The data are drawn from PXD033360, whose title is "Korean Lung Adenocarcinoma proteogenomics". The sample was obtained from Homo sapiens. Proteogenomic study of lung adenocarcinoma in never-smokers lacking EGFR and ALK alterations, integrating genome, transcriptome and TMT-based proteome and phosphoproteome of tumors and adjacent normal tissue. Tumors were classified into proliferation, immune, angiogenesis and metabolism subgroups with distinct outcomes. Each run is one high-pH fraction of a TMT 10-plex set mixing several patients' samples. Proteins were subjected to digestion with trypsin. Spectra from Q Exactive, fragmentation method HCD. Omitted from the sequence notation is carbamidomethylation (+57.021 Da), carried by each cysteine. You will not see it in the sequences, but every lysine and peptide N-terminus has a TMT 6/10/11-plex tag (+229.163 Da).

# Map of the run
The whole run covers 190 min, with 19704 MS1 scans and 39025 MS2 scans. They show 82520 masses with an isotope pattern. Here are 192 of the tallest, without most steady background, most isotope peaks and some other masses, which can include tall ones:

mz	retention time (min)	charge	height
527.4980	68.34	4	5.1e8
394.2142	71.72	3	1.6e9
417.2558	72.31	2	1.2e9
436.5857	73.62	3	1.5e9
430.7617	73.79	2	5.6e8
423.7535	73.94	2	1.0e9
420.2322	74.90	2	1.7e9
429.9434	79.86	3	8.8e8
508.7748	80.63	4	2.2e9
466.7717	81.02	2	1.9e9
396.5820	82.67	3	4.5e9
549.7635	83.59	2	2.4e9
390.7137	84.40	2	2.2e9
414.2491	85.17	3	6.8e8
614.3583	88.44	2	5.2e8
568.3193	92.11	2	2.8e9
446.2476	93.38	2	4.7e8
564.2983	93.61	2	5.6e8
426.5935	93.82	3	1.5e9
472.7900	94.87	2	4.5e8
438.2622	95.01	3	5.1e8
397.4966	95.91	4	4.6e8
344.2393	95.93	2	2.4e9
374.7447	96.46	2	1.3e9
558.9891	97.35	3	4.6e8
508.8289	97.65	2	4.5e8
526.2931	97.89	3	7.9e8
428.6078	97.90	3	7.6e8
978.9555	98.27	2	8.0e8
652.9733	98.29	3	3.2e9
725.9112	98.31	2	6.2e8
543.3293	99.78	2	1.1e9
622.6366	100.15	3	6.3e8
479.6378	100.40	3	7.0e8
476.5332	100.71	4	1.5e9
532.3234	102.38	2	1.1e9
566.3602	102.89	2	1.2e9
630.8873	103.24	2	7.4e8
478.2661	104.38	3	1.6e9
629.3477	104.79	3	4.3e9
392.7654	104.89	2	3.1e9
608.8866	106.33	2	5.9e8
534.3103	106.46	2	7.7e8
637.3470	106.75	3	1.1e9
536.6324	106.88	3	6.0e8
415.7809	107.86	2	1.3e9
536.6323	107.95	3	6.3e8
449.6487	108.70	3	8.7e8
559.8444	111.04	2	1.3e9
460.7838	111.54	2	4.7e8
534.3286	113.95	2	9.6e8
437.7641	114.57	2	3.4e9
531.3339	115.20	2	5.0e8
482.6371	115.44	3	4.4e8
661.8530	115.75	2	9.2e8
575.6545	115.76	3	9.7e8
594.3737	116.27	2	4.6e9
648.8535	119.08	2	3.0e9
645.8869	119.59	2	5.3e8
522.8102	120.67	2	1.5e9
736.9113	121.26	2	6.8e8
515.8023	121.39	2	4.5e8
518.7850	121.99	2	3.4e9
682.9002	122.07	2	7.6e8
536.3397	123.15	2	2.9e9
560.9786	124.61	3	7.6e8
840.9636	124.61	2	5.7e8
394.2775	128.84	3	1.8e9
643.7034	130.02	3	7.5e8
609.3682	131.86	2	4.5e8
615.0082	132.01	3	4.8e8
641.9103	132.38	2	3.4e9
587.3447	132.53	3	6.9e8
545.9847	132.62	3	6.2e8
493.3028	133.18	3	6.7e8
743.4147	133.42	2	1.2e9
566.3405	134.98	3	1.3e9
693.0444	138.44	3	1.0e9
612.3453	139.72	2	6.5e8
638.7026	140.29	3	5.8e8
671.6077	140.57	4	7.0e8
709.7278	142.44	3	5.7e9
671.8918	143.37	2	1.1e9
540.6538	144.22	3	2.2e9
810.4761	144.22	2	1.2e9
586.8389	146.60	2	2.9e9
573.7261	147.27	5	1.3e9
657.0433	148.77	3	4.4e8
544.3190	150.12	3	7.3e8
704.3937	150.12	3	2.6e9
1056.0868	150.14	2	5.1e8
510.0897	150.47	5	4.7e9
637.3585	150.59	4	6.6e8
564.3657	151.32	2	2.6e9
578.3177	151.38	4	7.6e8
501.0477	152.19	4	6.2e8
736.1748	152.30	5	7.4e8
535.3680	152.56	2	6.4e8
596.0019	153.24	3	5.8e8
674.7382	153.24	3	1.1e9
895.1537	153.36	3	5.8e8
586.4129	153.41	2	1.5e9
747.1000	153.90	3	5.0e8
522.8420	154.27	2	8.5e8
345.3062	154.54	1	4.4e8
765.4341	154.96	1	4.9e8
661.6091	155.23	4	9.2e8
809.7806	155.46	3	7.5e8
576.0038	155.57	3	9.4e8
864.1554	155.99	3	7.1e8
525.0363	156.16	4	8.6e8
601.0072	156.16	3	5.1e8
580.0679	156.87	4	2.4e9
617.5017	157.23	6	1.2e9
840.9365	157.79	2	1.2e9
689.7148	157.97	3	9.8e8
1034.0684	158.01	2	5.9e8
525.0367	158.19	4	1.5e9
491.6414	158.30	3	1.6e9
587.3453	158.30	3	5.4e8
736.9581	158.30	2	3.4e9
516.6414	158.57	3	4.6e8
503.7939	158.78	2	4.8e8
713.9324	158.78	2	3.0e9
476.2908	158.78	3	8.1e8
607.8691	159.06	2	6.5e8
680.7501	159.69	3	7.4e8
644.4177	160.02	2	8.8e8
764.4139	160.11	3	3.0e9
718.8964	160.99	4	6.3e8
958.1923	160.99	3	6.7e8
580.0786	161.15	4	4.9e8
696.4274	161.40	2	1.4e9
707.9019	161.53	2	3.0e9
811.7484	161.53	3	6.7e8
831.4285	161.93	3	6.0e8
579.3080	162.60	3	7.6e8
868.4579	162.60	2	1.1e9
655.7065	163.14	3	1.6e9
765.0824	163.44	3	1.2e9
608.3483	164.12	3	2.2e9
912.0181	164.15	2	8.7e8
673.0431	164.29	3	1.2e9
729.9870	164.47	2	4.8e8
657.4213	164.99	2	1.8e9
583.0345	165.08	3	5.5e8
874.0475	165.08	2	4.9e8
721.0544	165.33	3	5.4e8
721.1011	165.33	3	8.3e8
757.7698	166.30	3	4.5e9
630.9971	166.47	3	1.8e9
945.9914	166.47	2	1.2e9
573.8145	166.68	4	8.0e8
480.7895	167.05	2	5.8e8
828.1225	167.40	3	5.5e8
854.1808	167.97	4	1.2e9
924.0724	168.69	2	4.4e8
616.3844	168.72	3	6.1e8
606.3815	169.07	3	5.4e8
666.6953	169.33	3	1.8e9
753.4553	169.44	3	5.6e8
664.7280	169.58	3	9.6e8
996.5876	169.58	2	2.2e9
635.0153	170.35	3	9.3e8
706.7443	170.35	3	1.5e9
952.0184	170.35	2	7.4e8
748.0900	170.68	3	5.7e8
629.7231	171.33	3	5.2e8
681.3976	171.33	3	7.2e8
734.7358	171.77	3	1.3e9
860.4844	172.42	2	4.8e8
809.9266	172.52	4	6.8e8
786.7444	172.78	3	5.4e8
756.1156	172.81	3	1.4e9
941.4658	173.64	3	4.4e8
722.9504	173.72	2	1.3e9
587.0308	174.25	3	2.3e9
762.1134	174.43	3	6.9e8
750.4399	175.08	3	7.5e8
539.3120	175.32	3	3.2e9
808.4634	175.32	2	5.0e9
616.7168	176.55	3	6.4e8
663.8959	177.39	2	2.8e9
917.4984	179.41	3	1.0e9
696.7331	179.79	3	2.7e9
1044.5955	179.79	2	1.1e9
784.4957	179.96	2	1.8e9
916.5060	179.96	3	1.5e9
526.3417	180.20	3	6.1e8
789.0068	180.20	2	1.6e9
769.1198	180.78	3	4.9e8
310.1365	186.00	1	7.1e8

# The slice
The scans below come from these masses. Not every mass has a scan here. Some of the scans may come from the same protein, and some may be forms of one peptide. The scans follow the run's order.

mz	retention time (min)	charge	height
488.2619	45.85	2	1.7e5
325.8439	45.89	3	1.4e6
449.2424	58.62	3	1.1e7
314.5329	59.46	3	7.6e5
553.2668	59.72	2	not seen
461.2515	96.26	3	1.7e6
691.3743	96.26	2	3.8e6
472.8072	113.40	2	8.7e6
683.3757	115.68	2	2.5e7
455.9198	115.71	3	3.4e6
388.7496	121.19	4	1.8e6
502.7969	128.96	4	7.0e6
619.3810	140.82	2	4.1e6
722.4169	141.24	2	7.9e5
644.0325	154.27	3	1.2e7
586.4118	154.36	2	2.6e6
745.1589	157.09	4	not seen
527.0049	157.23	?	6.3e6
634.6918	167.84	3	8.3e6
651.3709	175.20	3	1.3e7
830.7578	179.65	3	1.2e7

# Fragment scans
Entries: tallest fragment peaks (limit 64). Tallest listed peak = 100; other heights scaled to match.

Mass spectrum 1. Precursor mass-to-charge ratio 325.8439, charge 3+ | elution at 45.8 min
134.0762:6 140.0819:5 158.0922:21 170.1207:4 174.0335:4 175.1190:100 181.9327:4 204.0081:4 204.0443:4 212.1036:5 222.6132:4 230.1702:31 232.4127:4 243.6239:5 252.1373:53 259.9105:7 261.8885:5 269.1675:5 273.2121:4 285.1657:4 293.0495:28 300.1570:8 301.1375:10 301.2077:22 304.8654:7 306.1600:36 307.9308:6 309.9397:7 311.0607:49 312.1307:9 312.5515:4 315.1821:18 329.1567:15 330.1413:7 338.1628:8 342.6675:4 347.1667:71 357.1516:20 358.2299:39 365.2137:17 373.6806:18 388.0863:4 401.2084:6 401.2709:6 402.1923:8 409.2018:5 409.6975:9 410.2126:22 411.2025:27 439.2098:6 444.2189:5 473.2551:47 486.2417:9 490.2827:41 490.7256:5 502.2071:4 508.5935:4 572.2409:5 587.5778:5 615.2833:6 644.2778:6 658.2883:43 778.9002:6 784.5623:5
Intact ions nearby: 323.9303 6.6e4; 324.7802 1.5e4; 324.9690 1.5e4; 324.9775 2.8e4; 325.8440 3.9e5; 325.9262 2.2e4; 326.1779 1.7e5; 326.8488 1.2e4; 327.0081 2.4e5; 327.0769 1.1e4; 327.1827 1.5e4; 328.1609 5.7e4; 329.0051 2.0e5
Assigned peaks: y1 +R = 175.1190, y3 +GD = 347.1667, y4^2+ +R = 252.1373, y6^2+ +GD = 338.1628, b1 +A = 301.2077, b2 +G = 358.2299, b3 +D = 473.2551, b4^2+ +R = 315.1821, b6^2+ +GD = 401.2084, y1-NH3 = 158.0922, y3-H2O = 329.1567, y3-NH3 = 330.1413, y4-NH3 = 486.2417, y4-NH3^2+ = 243.6239, y5-NH3^2+ = 301.1375, y6-NH3 = 658.2883, a1 = 273.2121, cleaved tag = 230.1702
Leading candidate: AGDRGDR
Certainty: 0.95
Source protein: Eukaryotic translation initiation factor 4 gamma 1 (EIF4G1, Q04637)

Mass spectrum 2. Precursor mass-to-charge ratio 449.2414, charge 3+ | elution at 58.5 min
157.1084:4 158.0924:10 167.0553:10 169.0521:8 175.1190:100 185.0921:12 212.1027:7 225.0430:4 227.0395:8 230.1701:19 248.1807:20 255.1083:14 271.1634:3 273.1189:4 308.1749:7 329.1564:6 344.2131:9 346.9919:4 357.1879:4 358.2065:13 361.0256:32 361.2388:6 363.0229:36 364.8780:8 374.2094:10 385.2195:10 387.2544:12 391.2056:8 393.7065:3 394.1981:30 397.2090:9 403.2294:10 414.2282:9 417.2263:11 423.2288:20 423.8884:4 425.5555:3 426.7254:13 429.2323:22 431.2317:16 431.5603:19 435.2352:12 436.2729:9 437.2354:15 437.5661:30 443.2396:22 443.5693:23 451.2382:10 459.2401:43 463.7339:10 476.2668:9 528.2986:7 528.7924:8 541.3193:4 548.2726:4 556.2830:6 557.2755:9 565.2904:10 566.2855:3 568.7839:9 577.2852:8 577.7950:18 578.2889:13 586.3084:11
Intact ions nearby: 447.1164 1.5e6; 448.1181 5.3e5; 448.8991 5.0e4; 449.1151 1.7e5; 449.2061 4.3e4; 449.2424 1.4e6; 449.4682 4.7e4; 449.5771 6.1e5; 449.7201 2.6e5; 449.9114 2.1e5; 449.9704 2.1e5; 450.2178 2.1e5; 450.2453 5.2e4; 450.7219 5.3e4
Assigned peaks: y1 +R = 175.1190, y3 +LD = 403.2294, b2 +GG = 344.2131, b3 +D = 459.2401, b4^2+ +R = 308.1749, b6^2+ +GD = 394.1981, b8^2+ +RL = 528.7924, b9^2+ +D = 586.3084, y1-H2O = 157.1084, y1-NH3 = 158.0924, y2-NH3 = 273.1189, y3-H2O = 385.2195, y4-H2O = 541.3193, y4-H2O^2+ = 271.1634, y6-H2O^2+ = 357.1879, y7-H2O^2+ = 435.2352, b7-NH3^2+ = 463.7339, b9-NH3^2+ = 577.7950, precursor-H2O^3+ = 443.2396, precursor-NH3^3+ = 443.5693, int(GDR) = 329.1564, cleaved tag = 230.1701
Leading candidate: GGDRGDRLDR
Certainty: 0.80
Source protein: Eukaryotic translation initiation factor 4 gamma 1 (EIF4G1, Q04637), if the peptide is right

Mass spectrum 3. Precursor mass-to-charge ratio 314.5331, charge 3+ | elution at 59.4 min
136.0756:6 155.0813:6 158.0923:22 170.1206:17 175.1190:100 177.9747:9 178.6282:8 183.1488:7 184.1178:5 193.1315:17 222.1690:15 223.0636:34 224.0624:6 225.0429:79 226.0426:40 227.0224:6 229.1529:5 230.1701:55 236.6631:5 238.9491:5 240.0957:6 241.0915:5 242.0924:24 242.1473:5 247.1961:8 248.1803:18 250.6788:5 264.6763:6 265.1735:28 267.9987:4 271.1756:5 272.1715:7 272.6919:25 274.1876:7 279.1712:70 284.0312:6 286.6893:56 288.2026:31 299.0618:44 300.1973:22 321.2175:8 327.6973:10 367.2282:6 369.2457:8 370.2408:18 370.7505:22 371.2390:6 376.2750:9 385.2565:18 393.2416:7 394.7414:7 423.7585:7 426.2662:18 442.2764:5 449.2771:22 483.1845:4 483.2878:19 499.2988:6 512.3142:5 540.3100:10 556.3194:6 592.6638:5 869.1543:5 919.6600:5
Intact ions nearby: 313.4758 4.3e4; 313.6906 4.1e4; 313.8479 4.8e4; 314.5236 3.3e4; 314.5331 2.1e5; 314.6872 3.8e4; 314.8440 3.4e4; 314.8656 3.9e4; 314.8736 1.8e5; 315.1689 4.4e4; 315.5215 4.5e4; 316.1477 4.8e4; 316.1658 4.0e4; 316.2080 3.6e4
Assigned peaks: y1 +R = 175.1190, y2 +L = 288.2026, y3 +P = 385.2565, y3^2+ = 193.1315, y4 +G = 442.2764, y5 +G = 499.2988, b4^2+ = 279.1712, b5^2+ +P = 327.6973, y1-NH3 = 158.0923, y2-NH3 = 271.1756, b2-NH3 = 426.2662, b3-NH3 = 483.2878, b3-NH3^2+ = 242.1473, b4-NH3 = 540.3100, cleaved tag = 230.1701
Leading candidate: GRGGPLR
Certainty: 0.90
Source protein: ADAMTS-like protein 4 (ADAMTSL4, Q6UY14)

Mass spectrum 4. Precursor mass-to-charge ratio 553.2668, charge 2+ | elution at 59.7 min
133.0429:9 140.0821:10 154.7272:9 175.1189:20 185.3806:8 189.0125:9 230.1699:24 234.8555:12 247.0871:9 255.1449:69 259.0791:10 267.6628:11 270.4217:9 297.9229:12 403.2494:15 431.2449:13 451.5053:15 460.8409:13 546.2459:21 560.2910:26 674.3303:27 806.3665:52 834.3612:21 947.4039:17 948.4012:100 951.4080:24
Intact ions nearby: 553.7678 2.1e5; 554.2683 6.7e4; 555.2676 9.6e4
Assigned peaks: y1 +R = 175.1189, y5 = 546.2459, b3 +GGS = 431.2449, b4 +E = 560.2910, b6 +GG = 674.3303, b7 +C = 834.3612, y2-NH3 = 255.1449, a3 = 403.2494, a7 = 806.3665, imm(C(cam)) = 133.0429, cleaved tag = 230.1699
Leading candidate: GGSEGGCPR
Certainty: 0.85
Source protein: Stromal cell-derived factor 2-like protein 1 (SDF2L1, Q9HCN8)

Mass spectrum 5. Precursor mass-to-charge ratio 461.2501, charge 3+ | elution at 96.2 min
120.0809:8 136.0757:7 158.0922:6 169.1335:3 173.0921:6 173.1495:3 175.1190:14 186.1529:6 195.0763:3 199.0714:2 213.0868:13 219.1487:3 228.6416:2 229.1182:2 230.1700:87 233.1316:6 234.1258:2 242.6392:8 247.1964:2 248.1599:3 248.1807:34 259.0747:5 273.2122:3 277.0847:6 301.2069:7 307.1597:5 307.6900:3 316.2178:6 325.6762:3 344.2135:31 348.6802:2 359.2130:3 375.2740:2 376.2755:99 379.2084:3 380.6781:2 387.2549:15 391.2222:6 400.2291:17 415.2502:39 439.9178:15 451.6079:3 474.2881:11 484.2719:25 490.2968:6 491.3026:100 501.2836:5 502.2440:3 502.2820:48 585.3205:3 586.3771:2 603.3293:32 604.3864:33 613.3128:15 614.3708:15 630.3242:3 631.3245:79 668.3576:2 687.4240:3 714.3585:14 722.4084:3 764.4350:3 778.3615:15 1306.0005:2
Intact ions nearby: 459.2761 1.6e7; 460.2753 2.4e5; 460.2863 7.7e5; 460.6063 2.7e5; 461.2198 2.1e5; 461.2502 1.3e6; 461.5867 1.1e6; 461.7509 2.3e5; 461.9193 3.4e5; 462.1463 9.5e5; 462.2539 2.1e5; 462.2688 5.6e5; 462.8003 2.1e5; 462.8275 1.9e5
Assigned peaks: y1 +K = 376.2755, y2 +D = 491.3026, y3 +I = 604.3864, b1 +N = 344.2135, b2 +A = 415.2502, b3 +S = 502.2820, b4 +E = 631.3245, b5 +M[Oxidation] = 778.3615, y3-H2O = 586.3771, y4-CH4SO = 687.4240, b3-H2O = 484.2719, b4-H2O = 613.3128, b5-CH4SO = 714.3585, a1 = 316.2178, a2 = 387.2549, a3 = 474.2881, a4 = 603.3293, precursor-CH4SO^3+ = 439.9178, int(ID) = 229.1182, int(EM[Oxidation]-H2O) = 259.0747, int(EM[Oxidation]) = 277.0847, cleaved tag = 230.1700
Leading candidate: NASEM[Oxidation]IDK
Certainty: 0.99
Source protein: ATP synthase F(1) complex subunit gamma, mitochondrial (ATP5F1C, P36542)

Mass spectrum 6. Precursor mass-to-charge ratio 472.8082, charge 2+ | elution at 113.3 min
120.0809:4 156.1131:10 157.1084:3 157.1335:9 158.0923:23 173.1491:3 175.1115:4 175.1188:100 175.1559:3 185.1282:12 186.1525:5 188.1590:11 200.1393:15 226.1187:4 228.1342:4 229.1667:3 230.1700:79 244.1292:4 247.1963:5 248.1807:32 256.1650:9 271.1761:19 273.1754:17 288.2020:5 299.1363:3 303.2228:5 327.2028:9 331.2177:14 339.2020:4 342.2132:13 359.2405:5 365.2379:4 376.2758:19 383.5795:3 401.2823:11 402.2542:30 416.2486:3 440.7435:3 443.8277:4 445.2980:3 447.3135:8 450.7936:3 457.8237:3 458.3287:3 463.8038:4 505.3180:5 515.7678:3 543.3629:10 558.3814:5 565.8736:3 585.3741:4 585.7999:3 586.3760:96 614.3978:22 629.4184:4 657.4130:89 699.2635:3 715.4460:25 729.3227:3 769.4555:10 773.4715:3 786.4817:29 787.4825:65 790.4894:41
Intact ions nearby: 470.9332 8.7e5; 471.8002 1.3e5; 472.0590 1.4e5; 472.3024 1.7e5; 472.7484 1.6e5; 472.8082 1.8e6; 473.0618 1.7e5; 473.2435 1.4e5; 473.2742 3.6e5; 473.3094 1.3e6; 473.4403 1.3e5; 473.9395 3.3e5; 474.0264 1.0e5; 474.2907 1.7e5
Assigned peaks: y1 +R = 175.1188, y2 +L = 288.2020, y3 +A = 359.2405, y5 +AL = 543.3629, y6 +A = 614.3978, b1 +T = 331.2177, b2 +A = 402.2542, b4 +AL = 586.3760, b5 +A = 657.4130, y1-H2O = 157.1084, y1-NH3 = 158.0923, y2-NH3 = 271.1761, y3-NH3 = 342.2132, a1 = 303.2228, a3 = 445.2980, a4 = 558.3814, a5 = 629.4184, precursor-H2O^2+ = 463.8038, int(AL-CO) = 157.1335, int(AL) = 185.1282, int(AAL) = 256.1650, int(AALA) = 327.2028, cleaved tag = 230.1700
Leading candidate: TAALALR
Certainty: 0.85
Source protein: Transmembrane protein 245 (TMEM245, Q9H330)

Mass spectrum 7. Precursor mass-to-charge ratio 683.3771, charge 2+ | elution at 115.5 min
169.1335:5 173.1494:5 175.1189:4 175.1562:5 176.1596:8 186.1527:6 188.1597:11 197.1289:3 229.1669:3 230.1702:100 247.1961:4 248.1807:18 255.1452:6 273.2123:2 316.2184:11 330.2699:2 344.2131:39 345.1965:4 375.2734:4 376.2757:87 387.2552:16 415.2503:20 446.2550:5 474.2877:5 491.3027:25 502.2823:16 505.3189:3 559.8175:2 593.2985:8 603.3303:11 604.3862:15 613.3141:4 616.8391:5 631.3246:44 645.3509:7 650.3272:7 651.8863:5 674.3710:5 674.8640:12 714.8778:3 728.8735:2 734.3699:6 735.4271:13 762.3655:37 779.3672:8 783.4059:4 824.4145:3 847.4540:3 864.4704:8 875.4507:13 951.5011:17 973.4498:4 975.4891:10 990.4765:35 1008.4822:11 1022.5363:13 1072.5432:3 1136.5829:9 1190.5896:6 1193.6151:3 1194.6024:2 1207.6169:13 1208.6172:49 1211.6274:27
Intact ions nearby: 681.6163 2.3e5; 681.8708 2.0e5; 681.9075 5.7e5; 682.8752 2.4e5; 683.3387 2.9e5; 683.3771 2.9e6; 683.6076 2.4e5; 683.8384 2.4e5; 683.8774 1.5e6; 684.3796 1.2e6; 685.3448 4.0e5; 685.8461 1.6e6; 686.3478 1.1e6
Relative to scan 5, this peptide measures about 15.99 Da lighter. The peaks in common include that scan's b1, b2, b3, b4, y1, y2 and y3. Shifted by that mass: scan 5's b5 to 762.3655.
Assigned peaks: y1 +K = 376.2757, y2 +D = 491.3027, y3 +I = 604.3862, y4 +M = 735.4271, y5 +E = 864.4704, y6 +S = 951.5011, y7 +A = 1022.5363, b1 +N = 344.2131, b2 +A = 415.2503, b3 +S = 502.2823, b4 +E = 631.3246, b5 +M = 762.3655, b6 +I = 875.4507, b7 +D = 990.4765, b4-H2O = 613.3141, b7-NH3 = 973.4498, a1 = 316.2184, a2 = 387.2552, a3 = 474.2877, a4 = 603.3303, a5 = 734.3699, a6 = 847.4540, precursor-H2O^2+ = 674.3710, precursor-NH3^2+ = 674.8640, cleaved tag = 230.1702
Leading candidate: NASEMIDK
Certainty: 0.99
Source protein: ATP synthase F(1) complex subunit gamma, mitochondrial (ATP5F1C, P36542)

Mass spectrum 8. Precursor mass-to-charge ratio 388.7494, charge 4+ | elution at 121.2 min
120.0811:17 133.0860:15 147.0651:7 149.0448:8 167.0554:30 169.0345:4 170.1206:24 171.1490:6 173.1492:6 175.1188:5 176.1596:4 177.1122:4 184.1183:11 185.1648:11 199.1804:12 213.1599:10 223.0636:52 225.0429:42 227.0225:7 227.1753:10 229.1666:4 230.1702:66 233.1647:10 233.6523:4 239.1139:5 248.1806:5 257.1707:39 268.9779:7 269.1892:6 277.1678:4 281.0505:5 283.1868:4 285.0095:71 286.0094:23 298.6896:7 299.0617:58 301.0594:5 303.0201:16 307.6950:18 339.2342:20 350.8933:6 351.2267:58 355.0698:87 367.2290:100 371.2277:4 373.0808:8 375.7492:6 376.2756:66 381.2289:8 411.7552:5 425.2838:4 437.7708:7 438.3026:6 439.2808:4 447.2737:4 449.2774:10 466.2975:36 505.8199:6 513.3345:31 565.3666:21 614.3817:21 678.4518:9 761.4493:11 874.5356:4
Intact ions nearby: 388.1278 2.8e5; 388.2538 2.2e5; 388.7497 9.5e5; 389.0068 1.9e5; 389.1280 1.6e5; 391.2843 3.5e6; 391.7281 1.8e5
Assigned peaks: y1 +K = 376.2756, y2 +H = 513.3345, y2^2+ = 257.1707, y3 +T = 614.3817, y3^2+ = 307.6950, y4 +F = 761.4493, y4^2+ = 381.2289, y5 +L = 874.5356, y5^2+ = 437.7708, b1 +H = 367.2290, b1^2+ = 184.1183, b2 +V = 466.2975, b2^2+ = 233.6523, b3 +V = 565.3666, b3^2+ = 283.1868, b4 +I = 678.4518, y3-H2O^2+ = 298.6896, a1 = 339.2342, a2 = 438.3026, imm(F) = 120.0811, cleaved tag = 230.1702
Leading candidate: HVVILFTHK
Certainty: 0.99
Source protein: GTPase IMAP family member 5 (GIMAP5, Q96F15)

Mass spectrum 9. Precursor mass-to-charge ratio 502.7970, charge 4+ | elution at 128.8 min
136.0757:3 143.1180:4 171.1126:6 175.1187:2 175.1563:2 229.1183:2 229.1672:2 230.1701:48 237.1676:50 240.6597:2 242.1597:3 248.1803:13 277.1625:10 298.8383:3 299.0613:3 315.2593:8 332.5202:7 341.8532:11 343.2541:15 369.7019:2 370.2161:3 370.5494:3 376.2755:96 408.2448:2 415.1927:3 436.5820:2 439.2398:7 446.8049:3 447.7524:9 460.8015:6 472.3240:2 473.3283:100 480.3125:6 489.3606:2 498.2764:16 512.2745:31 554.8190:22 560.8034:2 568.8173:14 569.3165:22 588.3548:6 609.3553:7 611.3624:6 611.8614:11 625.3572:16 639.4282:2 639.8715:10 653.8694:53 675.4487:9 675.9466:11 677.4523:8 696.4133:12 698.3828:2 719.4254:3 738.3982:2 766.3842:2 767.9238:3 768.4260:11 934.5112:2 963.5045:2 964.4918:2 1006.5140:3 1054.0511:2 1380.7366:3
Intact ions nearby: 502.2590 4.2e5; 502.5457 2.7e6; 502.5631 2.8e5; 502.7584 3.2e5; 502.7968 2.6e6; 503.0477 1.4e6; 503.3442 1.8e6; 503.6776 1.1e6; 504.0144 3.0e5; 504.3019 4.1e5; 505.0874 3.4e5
Assigned peaks: y1 +K = 376.2755, y2 +P = 473.3283, y2^2+ = 237.1676, y3 +D = 588.3548, b1 +I = 343.2541, b2 +H = 480.3125, b2^2+ = 240.6597, b3 +E = 609.3553, b4 +E = 738.3982, b4^2+ = 369.7019, b5^2+ +R = 447.7524, b5^3+ = 298.8383, b6^2+ +E = 512.2745, b6^3+ = 341.8532, b7^2+ +I = 568.8173, b8^2+ +L = 625.3572, b9^2+ +G = 653.8694, b11^2+ +LD = 767.9238, b5-NH3^2+ = 439.2398, b6-NH3 = 1006.5140, a1 = 315.2593, int(LG-CO) = 143.1180, int(LG) = 171.1126, int(LD) = 229.1183, int(EER) = 415.1927, cleaved tag = 230.1701, b7^2+ iso1 = 569.3165, b11^2+ iso1 = 768.4260
Leading candidate: IHEEREILGLDPK selected as M+1
Certainty: 0.99
Source protein: GDP-fucose protein O-fucosyltransferase 2 (POFUT2, Q9Y2G5)

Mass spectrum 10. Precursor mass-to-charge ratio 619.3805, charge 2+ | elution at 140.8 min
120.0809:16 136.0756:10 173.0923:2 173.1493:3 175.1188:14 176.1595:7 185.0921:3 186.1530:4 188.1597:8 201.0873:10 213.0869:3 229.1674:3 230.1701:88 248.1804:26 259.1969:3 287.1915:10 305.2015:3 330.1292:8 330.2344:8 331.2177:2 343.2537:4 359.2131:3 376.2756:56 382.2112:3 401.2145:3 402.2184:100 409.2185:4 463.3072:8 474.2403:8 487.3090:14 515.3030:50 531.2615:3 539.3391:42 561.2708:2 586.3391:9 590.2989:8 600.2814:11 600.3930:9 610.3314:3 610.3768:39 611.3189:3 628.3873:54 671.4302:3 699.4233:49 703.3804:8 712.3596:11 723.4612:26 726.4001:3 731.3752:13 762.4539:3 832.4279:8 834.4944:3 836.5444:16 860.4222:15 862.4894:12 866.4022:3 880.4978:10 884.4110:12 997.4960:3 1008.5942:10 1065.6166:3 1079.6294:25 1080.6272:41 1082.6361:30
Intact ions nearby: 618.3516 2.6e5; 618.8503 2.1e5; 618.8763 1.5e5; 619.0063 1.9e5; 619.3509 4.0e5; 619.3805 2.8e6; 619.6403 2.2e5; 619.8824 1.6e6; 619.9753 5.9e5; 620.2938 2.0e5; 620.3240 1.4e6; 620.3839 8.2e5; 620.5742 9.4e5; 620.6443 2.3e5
Assigned peaks: y1 +K = 376.2756, y2 +Y = 539.3391, y3 +A = 610.3768, y4 +L = 723.4612, y5 +I = 836.5444, b1 +G = 287.1915, b2 +D = 402.2184, b3 +I = 515.3030, b4 +L = 628.3873, b5 +A = 699.4233, b6 +Y = 862.4894, a1 = 259.1969, a3 = 487.3090, a4 = 600.3930, a5 = 671.4302, a6 = 834.4944, imm(Y) = 136.0756, cleaved tag = 230.1701
Leading candidate: GDILAYK
Certainty: 0.99
Source protein: ATP-binding cassette sub-family F member 2 (ABCF2, Q9UG63)

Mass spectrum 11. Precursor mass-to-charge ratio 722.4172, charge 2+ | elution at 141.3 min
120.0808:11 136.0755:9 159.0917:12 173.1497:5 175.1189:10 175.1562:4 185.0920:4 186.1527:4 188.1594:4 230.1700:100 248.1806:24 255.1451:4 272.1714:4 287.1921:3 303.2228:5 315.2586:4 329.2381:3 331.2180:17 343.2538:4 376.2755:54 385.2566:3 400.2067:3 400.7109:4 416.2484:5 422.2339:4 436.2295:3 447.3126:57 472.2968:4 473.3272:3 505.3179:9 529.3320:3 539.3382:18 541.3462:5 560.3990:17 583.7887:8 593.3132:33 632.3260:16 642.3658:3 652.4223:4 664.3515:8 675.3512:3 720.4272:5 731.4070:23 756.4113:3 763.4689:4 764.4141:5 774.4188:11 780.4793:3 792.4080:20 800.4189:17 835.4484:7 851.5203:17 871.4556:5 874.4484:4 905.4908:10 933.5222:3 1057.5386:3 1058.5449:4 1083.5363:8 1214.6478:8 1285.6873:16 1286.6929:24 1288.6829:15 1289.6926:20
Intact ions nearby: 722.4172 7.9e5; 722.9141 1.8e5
Assigned peaks: y1 +K = 376.2755, y2 +Y = 539.3382, y3 +L = 652.4223, y4 +Q = 780.4793, y5 +A = 851.5203, b1 +T = 331.2180, b3 +FD = 593.3132, b4 +A = 664.3515, b5 +Q = 792.4080, b6 +L = 905.4908, a1 = 303.2228, a5 = 764.4141, imm(F) = 120.0808, imm(Y) = 136.0755, cleaved tag = 230.1700
Leading candidate: TFDAQLYK
Certainty: 0.99
Source protein: ATP-binding cassette sub-family C member 10 (ABCC10, Q5T3U5)

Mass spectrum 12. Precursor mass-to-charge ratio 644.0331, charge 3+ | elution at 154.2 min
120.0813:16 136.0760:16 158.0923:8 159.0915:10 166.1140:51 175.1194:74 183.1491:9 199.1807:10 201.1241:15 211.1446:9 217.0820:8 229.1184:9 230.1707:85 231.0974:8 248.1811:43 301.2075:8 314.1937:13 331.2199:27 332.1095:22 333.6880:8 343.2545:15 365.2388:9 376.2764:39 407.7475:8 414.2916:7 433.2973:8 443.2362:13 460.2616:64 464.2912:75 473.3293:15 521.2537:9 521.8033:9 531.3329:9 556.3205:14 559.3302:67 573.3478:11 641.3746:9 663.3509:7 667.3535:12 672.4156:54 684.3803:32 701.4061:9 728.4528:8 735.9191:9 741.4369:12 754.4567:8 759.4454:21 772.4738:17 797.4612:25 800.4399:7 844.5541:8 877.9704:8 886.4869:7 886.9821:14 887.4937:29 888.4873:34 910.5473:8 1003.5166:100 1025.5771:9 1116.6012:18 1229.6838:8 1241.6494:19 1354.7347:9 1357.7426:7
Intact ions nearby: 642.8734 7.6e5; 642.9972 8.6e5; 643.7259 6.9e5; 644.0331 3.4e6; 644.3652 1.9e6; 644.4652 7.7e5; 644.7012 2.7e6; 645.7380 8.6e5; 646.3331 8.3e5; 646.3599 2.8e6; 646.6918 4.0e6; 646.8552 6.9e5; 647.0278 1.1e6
Assigned peaks: y1 +R = 175.1194, y2^2+ +R = 166.1140, y4 +IE = 573.3478, y5 +Q = 701.4061, y6^2+ +L = 407.7475, y7^2+ +L = 464.2912, y8^2+ +D = 521.8033, y12^2+ = 735.9191, y13^2+ +E = 800.4399, b1 +T = 331.2199, b2 +E = 460.2616, b3 +V = 559.3302, b4 +L = 672.4156, b5 +S = 759.4454, b6 +E = 888.4873, b7 +D = 1003.5166, b8 +L = 1116.6012, b9 +L = 1229.6838, b10 +Q = 1357.7426, y1-NH3 = 158.0923, y2-NH3 = 314.1937, y3-NH3 = 443.2362, y4-NH3 = 556.3205, y5-NH3 = 684.3803, y6-NH3 = 797.4612, y7-NH3 = 910.5473, y8-NH3 = 1025.5771, y10-NH3 = 1241.6494, y11-NH3 = 1354.7347, b5-H2O = 741.4369, a3 = 531.3329, int(LS) = 201.1241, int(SE) = 217.0820, int(EV) = 229.1184, int(SED) = 332.1095, cleaved tag = 230.1707
Leading candidate: TEVLSEDLLQIERR
Certainty: 0.99
Source protein: Rho GTPase-activating protein 17 (ARHGAP17, Q68EM7)

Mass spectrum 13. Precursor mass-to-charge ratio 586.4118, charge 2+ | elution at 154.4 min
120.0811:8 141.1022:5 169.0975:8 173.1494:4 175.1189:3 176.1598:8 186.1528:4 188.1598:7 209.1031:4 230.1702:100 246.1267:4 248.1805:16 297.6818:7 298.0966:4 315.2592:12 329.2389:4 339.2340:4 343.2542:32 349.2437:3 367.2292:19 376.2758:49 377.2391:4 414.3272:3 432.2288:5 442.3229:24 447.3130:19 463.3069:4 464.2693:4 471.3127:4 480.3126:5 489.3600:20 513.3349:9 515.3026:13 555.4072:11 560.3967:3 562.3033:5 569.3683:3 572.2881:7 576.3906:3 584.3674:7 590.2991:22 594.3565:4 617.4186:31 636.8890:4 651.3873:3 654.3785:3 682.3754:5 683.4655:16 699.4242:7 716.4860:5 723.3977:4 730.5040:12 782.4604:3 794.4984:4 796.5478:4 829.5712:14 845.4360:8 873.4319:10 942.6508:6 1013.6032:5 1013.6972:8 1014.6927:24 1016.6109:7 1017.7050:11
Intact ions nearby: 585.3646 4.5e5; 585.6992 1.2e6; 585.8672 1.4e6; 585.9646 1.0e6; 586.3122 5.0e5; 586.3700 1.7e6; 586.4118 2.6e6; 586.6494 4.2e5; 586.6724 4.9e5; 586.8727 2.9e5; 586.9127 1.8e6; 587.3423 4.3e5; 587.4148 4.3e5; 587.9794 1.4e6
Assigned peaks: no assignments
Leading candidate: unknown

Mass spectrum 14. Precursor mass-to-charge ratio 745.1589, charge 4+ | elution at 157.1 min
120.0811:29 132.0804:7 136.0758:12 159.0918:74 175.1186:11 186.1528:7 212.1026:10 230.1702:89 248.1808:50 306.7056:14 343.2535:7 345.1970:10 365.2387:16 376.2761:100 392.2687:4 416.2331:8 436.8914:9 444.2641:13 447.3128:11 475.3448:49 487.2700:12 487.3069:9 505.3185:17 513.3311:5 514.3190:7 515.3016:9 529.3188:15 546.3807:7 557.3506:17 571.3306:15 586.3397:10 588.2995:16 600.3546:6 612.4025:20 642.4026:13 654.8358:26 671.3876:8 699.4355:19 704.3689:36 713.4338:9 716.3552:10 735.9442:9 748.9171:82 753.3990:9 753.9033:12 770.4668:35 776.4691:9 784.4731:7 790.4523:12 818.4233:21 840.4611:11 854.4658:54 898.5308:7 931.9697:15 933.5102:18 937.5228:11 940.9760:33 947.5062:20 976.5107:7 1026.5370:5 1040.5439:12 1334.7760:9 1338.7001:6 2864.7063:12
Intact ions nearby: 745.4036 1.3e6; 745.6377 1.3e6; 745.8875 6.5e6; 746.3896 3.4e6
Assigned peaks: y1 +K = 376.2761, y2 +V = 475.3448, y3 +H = 612.4025, y3^2+ = 306.7056, y4 +S = 699.4355, y6 +QA = 898.5308, b2 +GE = 416.2331, b3 +I = 529.3188, b4 +L = 642.4026, b5 +Q = 770.4668, b11^2+ = 748.9171, b13^2+ +PN = 854.4658, b14^2+ +W = 947.5062, b15^2+ +W = 1040.5439, int(PN) = 212.1026, imm(W) = 159.0918, cleaved tag = 230.1702
Leading candidate: GEILQIVNREDPNWWQASHVK
Certainty: 0.99
Source protein: Protein PALS2 (PALS2, Q9NZW5)

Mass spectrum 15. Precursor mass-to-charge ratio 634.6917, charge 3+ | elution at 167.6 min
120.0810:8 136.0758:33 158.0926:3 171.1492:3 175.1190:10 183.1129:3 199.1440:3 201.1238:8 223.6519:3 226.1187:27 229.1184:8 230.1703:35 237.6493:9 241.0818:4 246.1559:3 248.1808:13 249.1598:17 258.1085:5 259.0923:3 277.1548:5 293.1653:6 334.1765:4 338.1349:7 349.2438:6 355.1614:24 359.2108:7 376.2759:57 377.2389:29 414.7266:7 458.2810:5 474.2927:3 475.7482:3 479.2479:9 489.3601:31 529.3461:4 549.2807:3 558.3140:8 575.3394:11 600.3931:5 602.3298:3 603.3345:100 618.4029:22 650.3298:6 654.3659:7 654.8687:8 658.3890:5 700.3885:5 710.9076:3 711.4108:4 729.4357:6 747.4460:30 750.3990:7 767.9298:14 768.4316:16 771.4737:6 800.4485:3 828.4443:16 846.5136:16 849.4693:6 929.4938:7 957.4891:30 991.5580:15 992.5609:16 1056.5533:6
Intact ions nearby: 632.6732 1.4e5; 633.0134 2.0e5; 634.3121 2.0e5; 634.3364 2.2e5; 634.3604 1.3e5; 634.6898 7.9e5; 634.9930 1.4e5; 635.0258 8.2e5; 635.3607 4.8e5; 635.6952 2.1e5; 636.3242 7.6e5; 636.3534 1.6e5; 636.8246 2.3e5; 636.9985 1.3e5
Assigned peaks: y1 +K = 376.2759, y2 +L = 489.3601, y3 +E = 618.4029, y4 +E = 747.4460, y5 +V = 846.5136, b1 +F = 377.2389, b2 +P = 474.2927, b3 +E = 603.3345, b4 +P = 700.3885, b5 +Q = 828.4443, b6 +E = 957.4891, b7 +V = 1056.5533, y3-H2O = 600.3931, y4-H2O = 729.4357, a1 = 349.2438, a3 = 575.3394, a5 = 800.4485, a6 = 929.4938, int(VV-CO) = 171.1492, int(VV) = 199.1440, int(EV-CO) = 201.1238, int(PQ) = 226.1187, int(EV) = 229.1184, int(EE-H2O) = 241.0818, int(QE) = 258.1085, int(EE) = 259.0923, int(EPQ) = 355.1614, imm(F) = 120.0810, cleaved tag = 230.1703
Leading candidate: FPEPQEVVEELK
Certainty: 0.99
Source protein: Selenoprotein H (SELENOH, Q8IZQ5)

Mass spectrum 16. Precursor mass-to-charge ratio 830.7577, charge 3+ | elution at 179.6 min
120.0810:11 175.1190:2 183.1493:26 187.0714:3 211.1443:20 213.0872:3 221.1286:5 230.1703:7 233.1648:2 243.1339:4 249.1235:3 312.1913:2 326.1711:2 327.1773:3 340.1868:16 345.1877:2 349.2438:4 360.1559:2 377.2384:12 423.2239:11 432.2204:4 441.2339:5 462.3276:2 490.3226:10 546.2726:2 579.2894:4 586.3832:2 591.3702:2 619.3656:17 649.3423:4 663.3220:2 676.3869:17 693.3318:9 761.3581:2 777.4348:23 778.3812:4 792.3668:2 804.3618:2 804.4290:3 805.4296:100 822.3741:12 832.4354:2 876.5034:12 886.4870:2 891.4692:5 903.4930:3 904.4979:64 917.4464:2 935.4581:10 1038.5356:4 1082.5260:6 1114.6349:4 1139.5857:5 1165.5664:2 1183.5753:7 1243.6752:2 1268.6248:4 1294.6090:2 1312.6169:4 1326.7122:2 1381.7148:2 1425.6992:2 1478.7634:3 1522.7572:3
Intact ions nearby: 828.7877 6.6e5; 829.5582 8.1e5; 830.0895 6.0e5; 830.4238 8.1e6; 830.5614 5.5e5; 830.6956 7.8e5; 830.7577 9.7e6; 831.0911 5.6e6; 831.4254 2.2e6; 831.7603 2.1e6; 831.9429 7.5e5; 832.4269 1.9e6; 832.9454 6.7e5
Assigned peaks: y1 +R = 175.1190, b1 +F = 377.2384, b2 +L = 490.3226, b3 +E = 619.3656, b4 +G = 676.3869, b5 +E = 805.4296, b6 +V = 904.4979, b8 +PL = 1114.6349, b9 +E = 1243.6752, y3-CH4SO = 345.1877, y4-CH4SO = 432.2204, y5-CH4SO = 579.2894, y6-CH4SO = 693.3318, y7-CH4SO = 822.3741, y8-CH4SO = 935.4581, y9-CH4SO = 1082.5260, y10-CH4SO = 1183.5753, y11-CH4SO = 1312.6169, y12-CH4SO = 1425.6992, y13-CH4SO = 1522.7572, b6-H2O = 886.4870, b10-H2O = 1326.7122, a1 = 349.2438, a2 = 462.3276, a3 = 591.3702, a5 = 777.4348, a6 = 876.5034, int(PL-CO) = 183.1493, int(EG) = 187.0714, int(PL) = 211.1443, int(TF-CO) = 221.1286, int(LE) = 243.1339, int(TF) = 249.1235, int(EVP) = 326.1711, int(PLE) = 340.1868, int(PLET) = 441.2339, imm(F) = 120.0810, cleaved tag = 230.1703
Leading candidate: FLEGEVPLETFLENFSSM[Oxidation]R
Certainty: 0.90
Source protein: Vacuolar protein sorting-associated protein 37C (VPS37C, A5D8V6)

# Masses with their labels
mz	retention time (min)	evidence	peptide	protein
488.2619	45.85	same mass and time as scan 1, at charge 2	AGDRGDR	EIF4G1
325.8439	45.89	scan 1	AGDRGDR	EIF4G1
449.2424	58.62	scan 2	GGDRGDRLDR (uncertain)	EIF4G1, if the peptide is right
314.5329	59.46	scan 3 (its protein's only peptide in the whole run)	GRGGPLR	ADAMTSL4 (rests on one peptide)
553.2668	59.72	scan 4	GGSEGGCPR	SDF2L1
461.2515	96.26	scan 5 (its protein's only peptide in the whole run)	NASEM[Oxidation]IDK	ATP5F1C (rests on one peptide)
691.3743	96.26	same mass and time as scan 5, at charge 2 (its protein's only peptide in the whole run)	NASEM[Oxidation]IDK	ATP5F1C (rests on one peptide)
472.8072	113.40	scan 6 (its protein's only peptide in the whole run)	TAALALR	TMEM245 (rests on one peptide)
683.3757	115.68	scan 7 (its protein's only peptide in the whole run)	NASEMIDK	ATP5F1C (rests on one peptide)
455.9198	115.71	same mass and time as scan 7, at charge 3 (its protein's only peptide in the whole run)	NASEMIDK	ATP5F1C (rests on one peptide)
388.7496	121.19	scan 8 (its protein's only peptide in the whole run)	HVVILFTHK	GIMAP5 (rests on one peptide)
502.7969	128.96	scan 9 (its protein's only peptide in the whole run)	IHEEREILGLDPK selected as M+1	POFUT2 (rests on one peptide)
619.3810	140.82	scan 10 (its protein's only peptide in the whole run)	GDILAYK	ABCF2 (rests on one peptide)
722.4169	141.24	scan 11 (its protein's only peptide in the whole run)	TFDAQLYK	ABCC10 (rests on one peptide)
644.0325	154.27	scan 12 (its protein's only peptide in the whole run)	TEVLSEDLLQIERR	ARHGAP17 (rests on one peptide)
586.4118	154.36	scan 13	no label	-
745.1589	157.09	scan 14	GEILQIVNREDPNWWQASHVK	PALS2
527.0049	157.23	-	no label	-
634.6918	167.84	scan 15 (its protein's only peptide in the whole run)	FPEPQEVVEELK	SELENOH (rests on one peptide)
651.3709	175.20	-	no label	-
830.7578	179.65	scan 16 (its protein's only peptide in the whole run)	FLEGEVPLETFLENFSSM[Oxidation]R	VPS37C (rests on one peptide)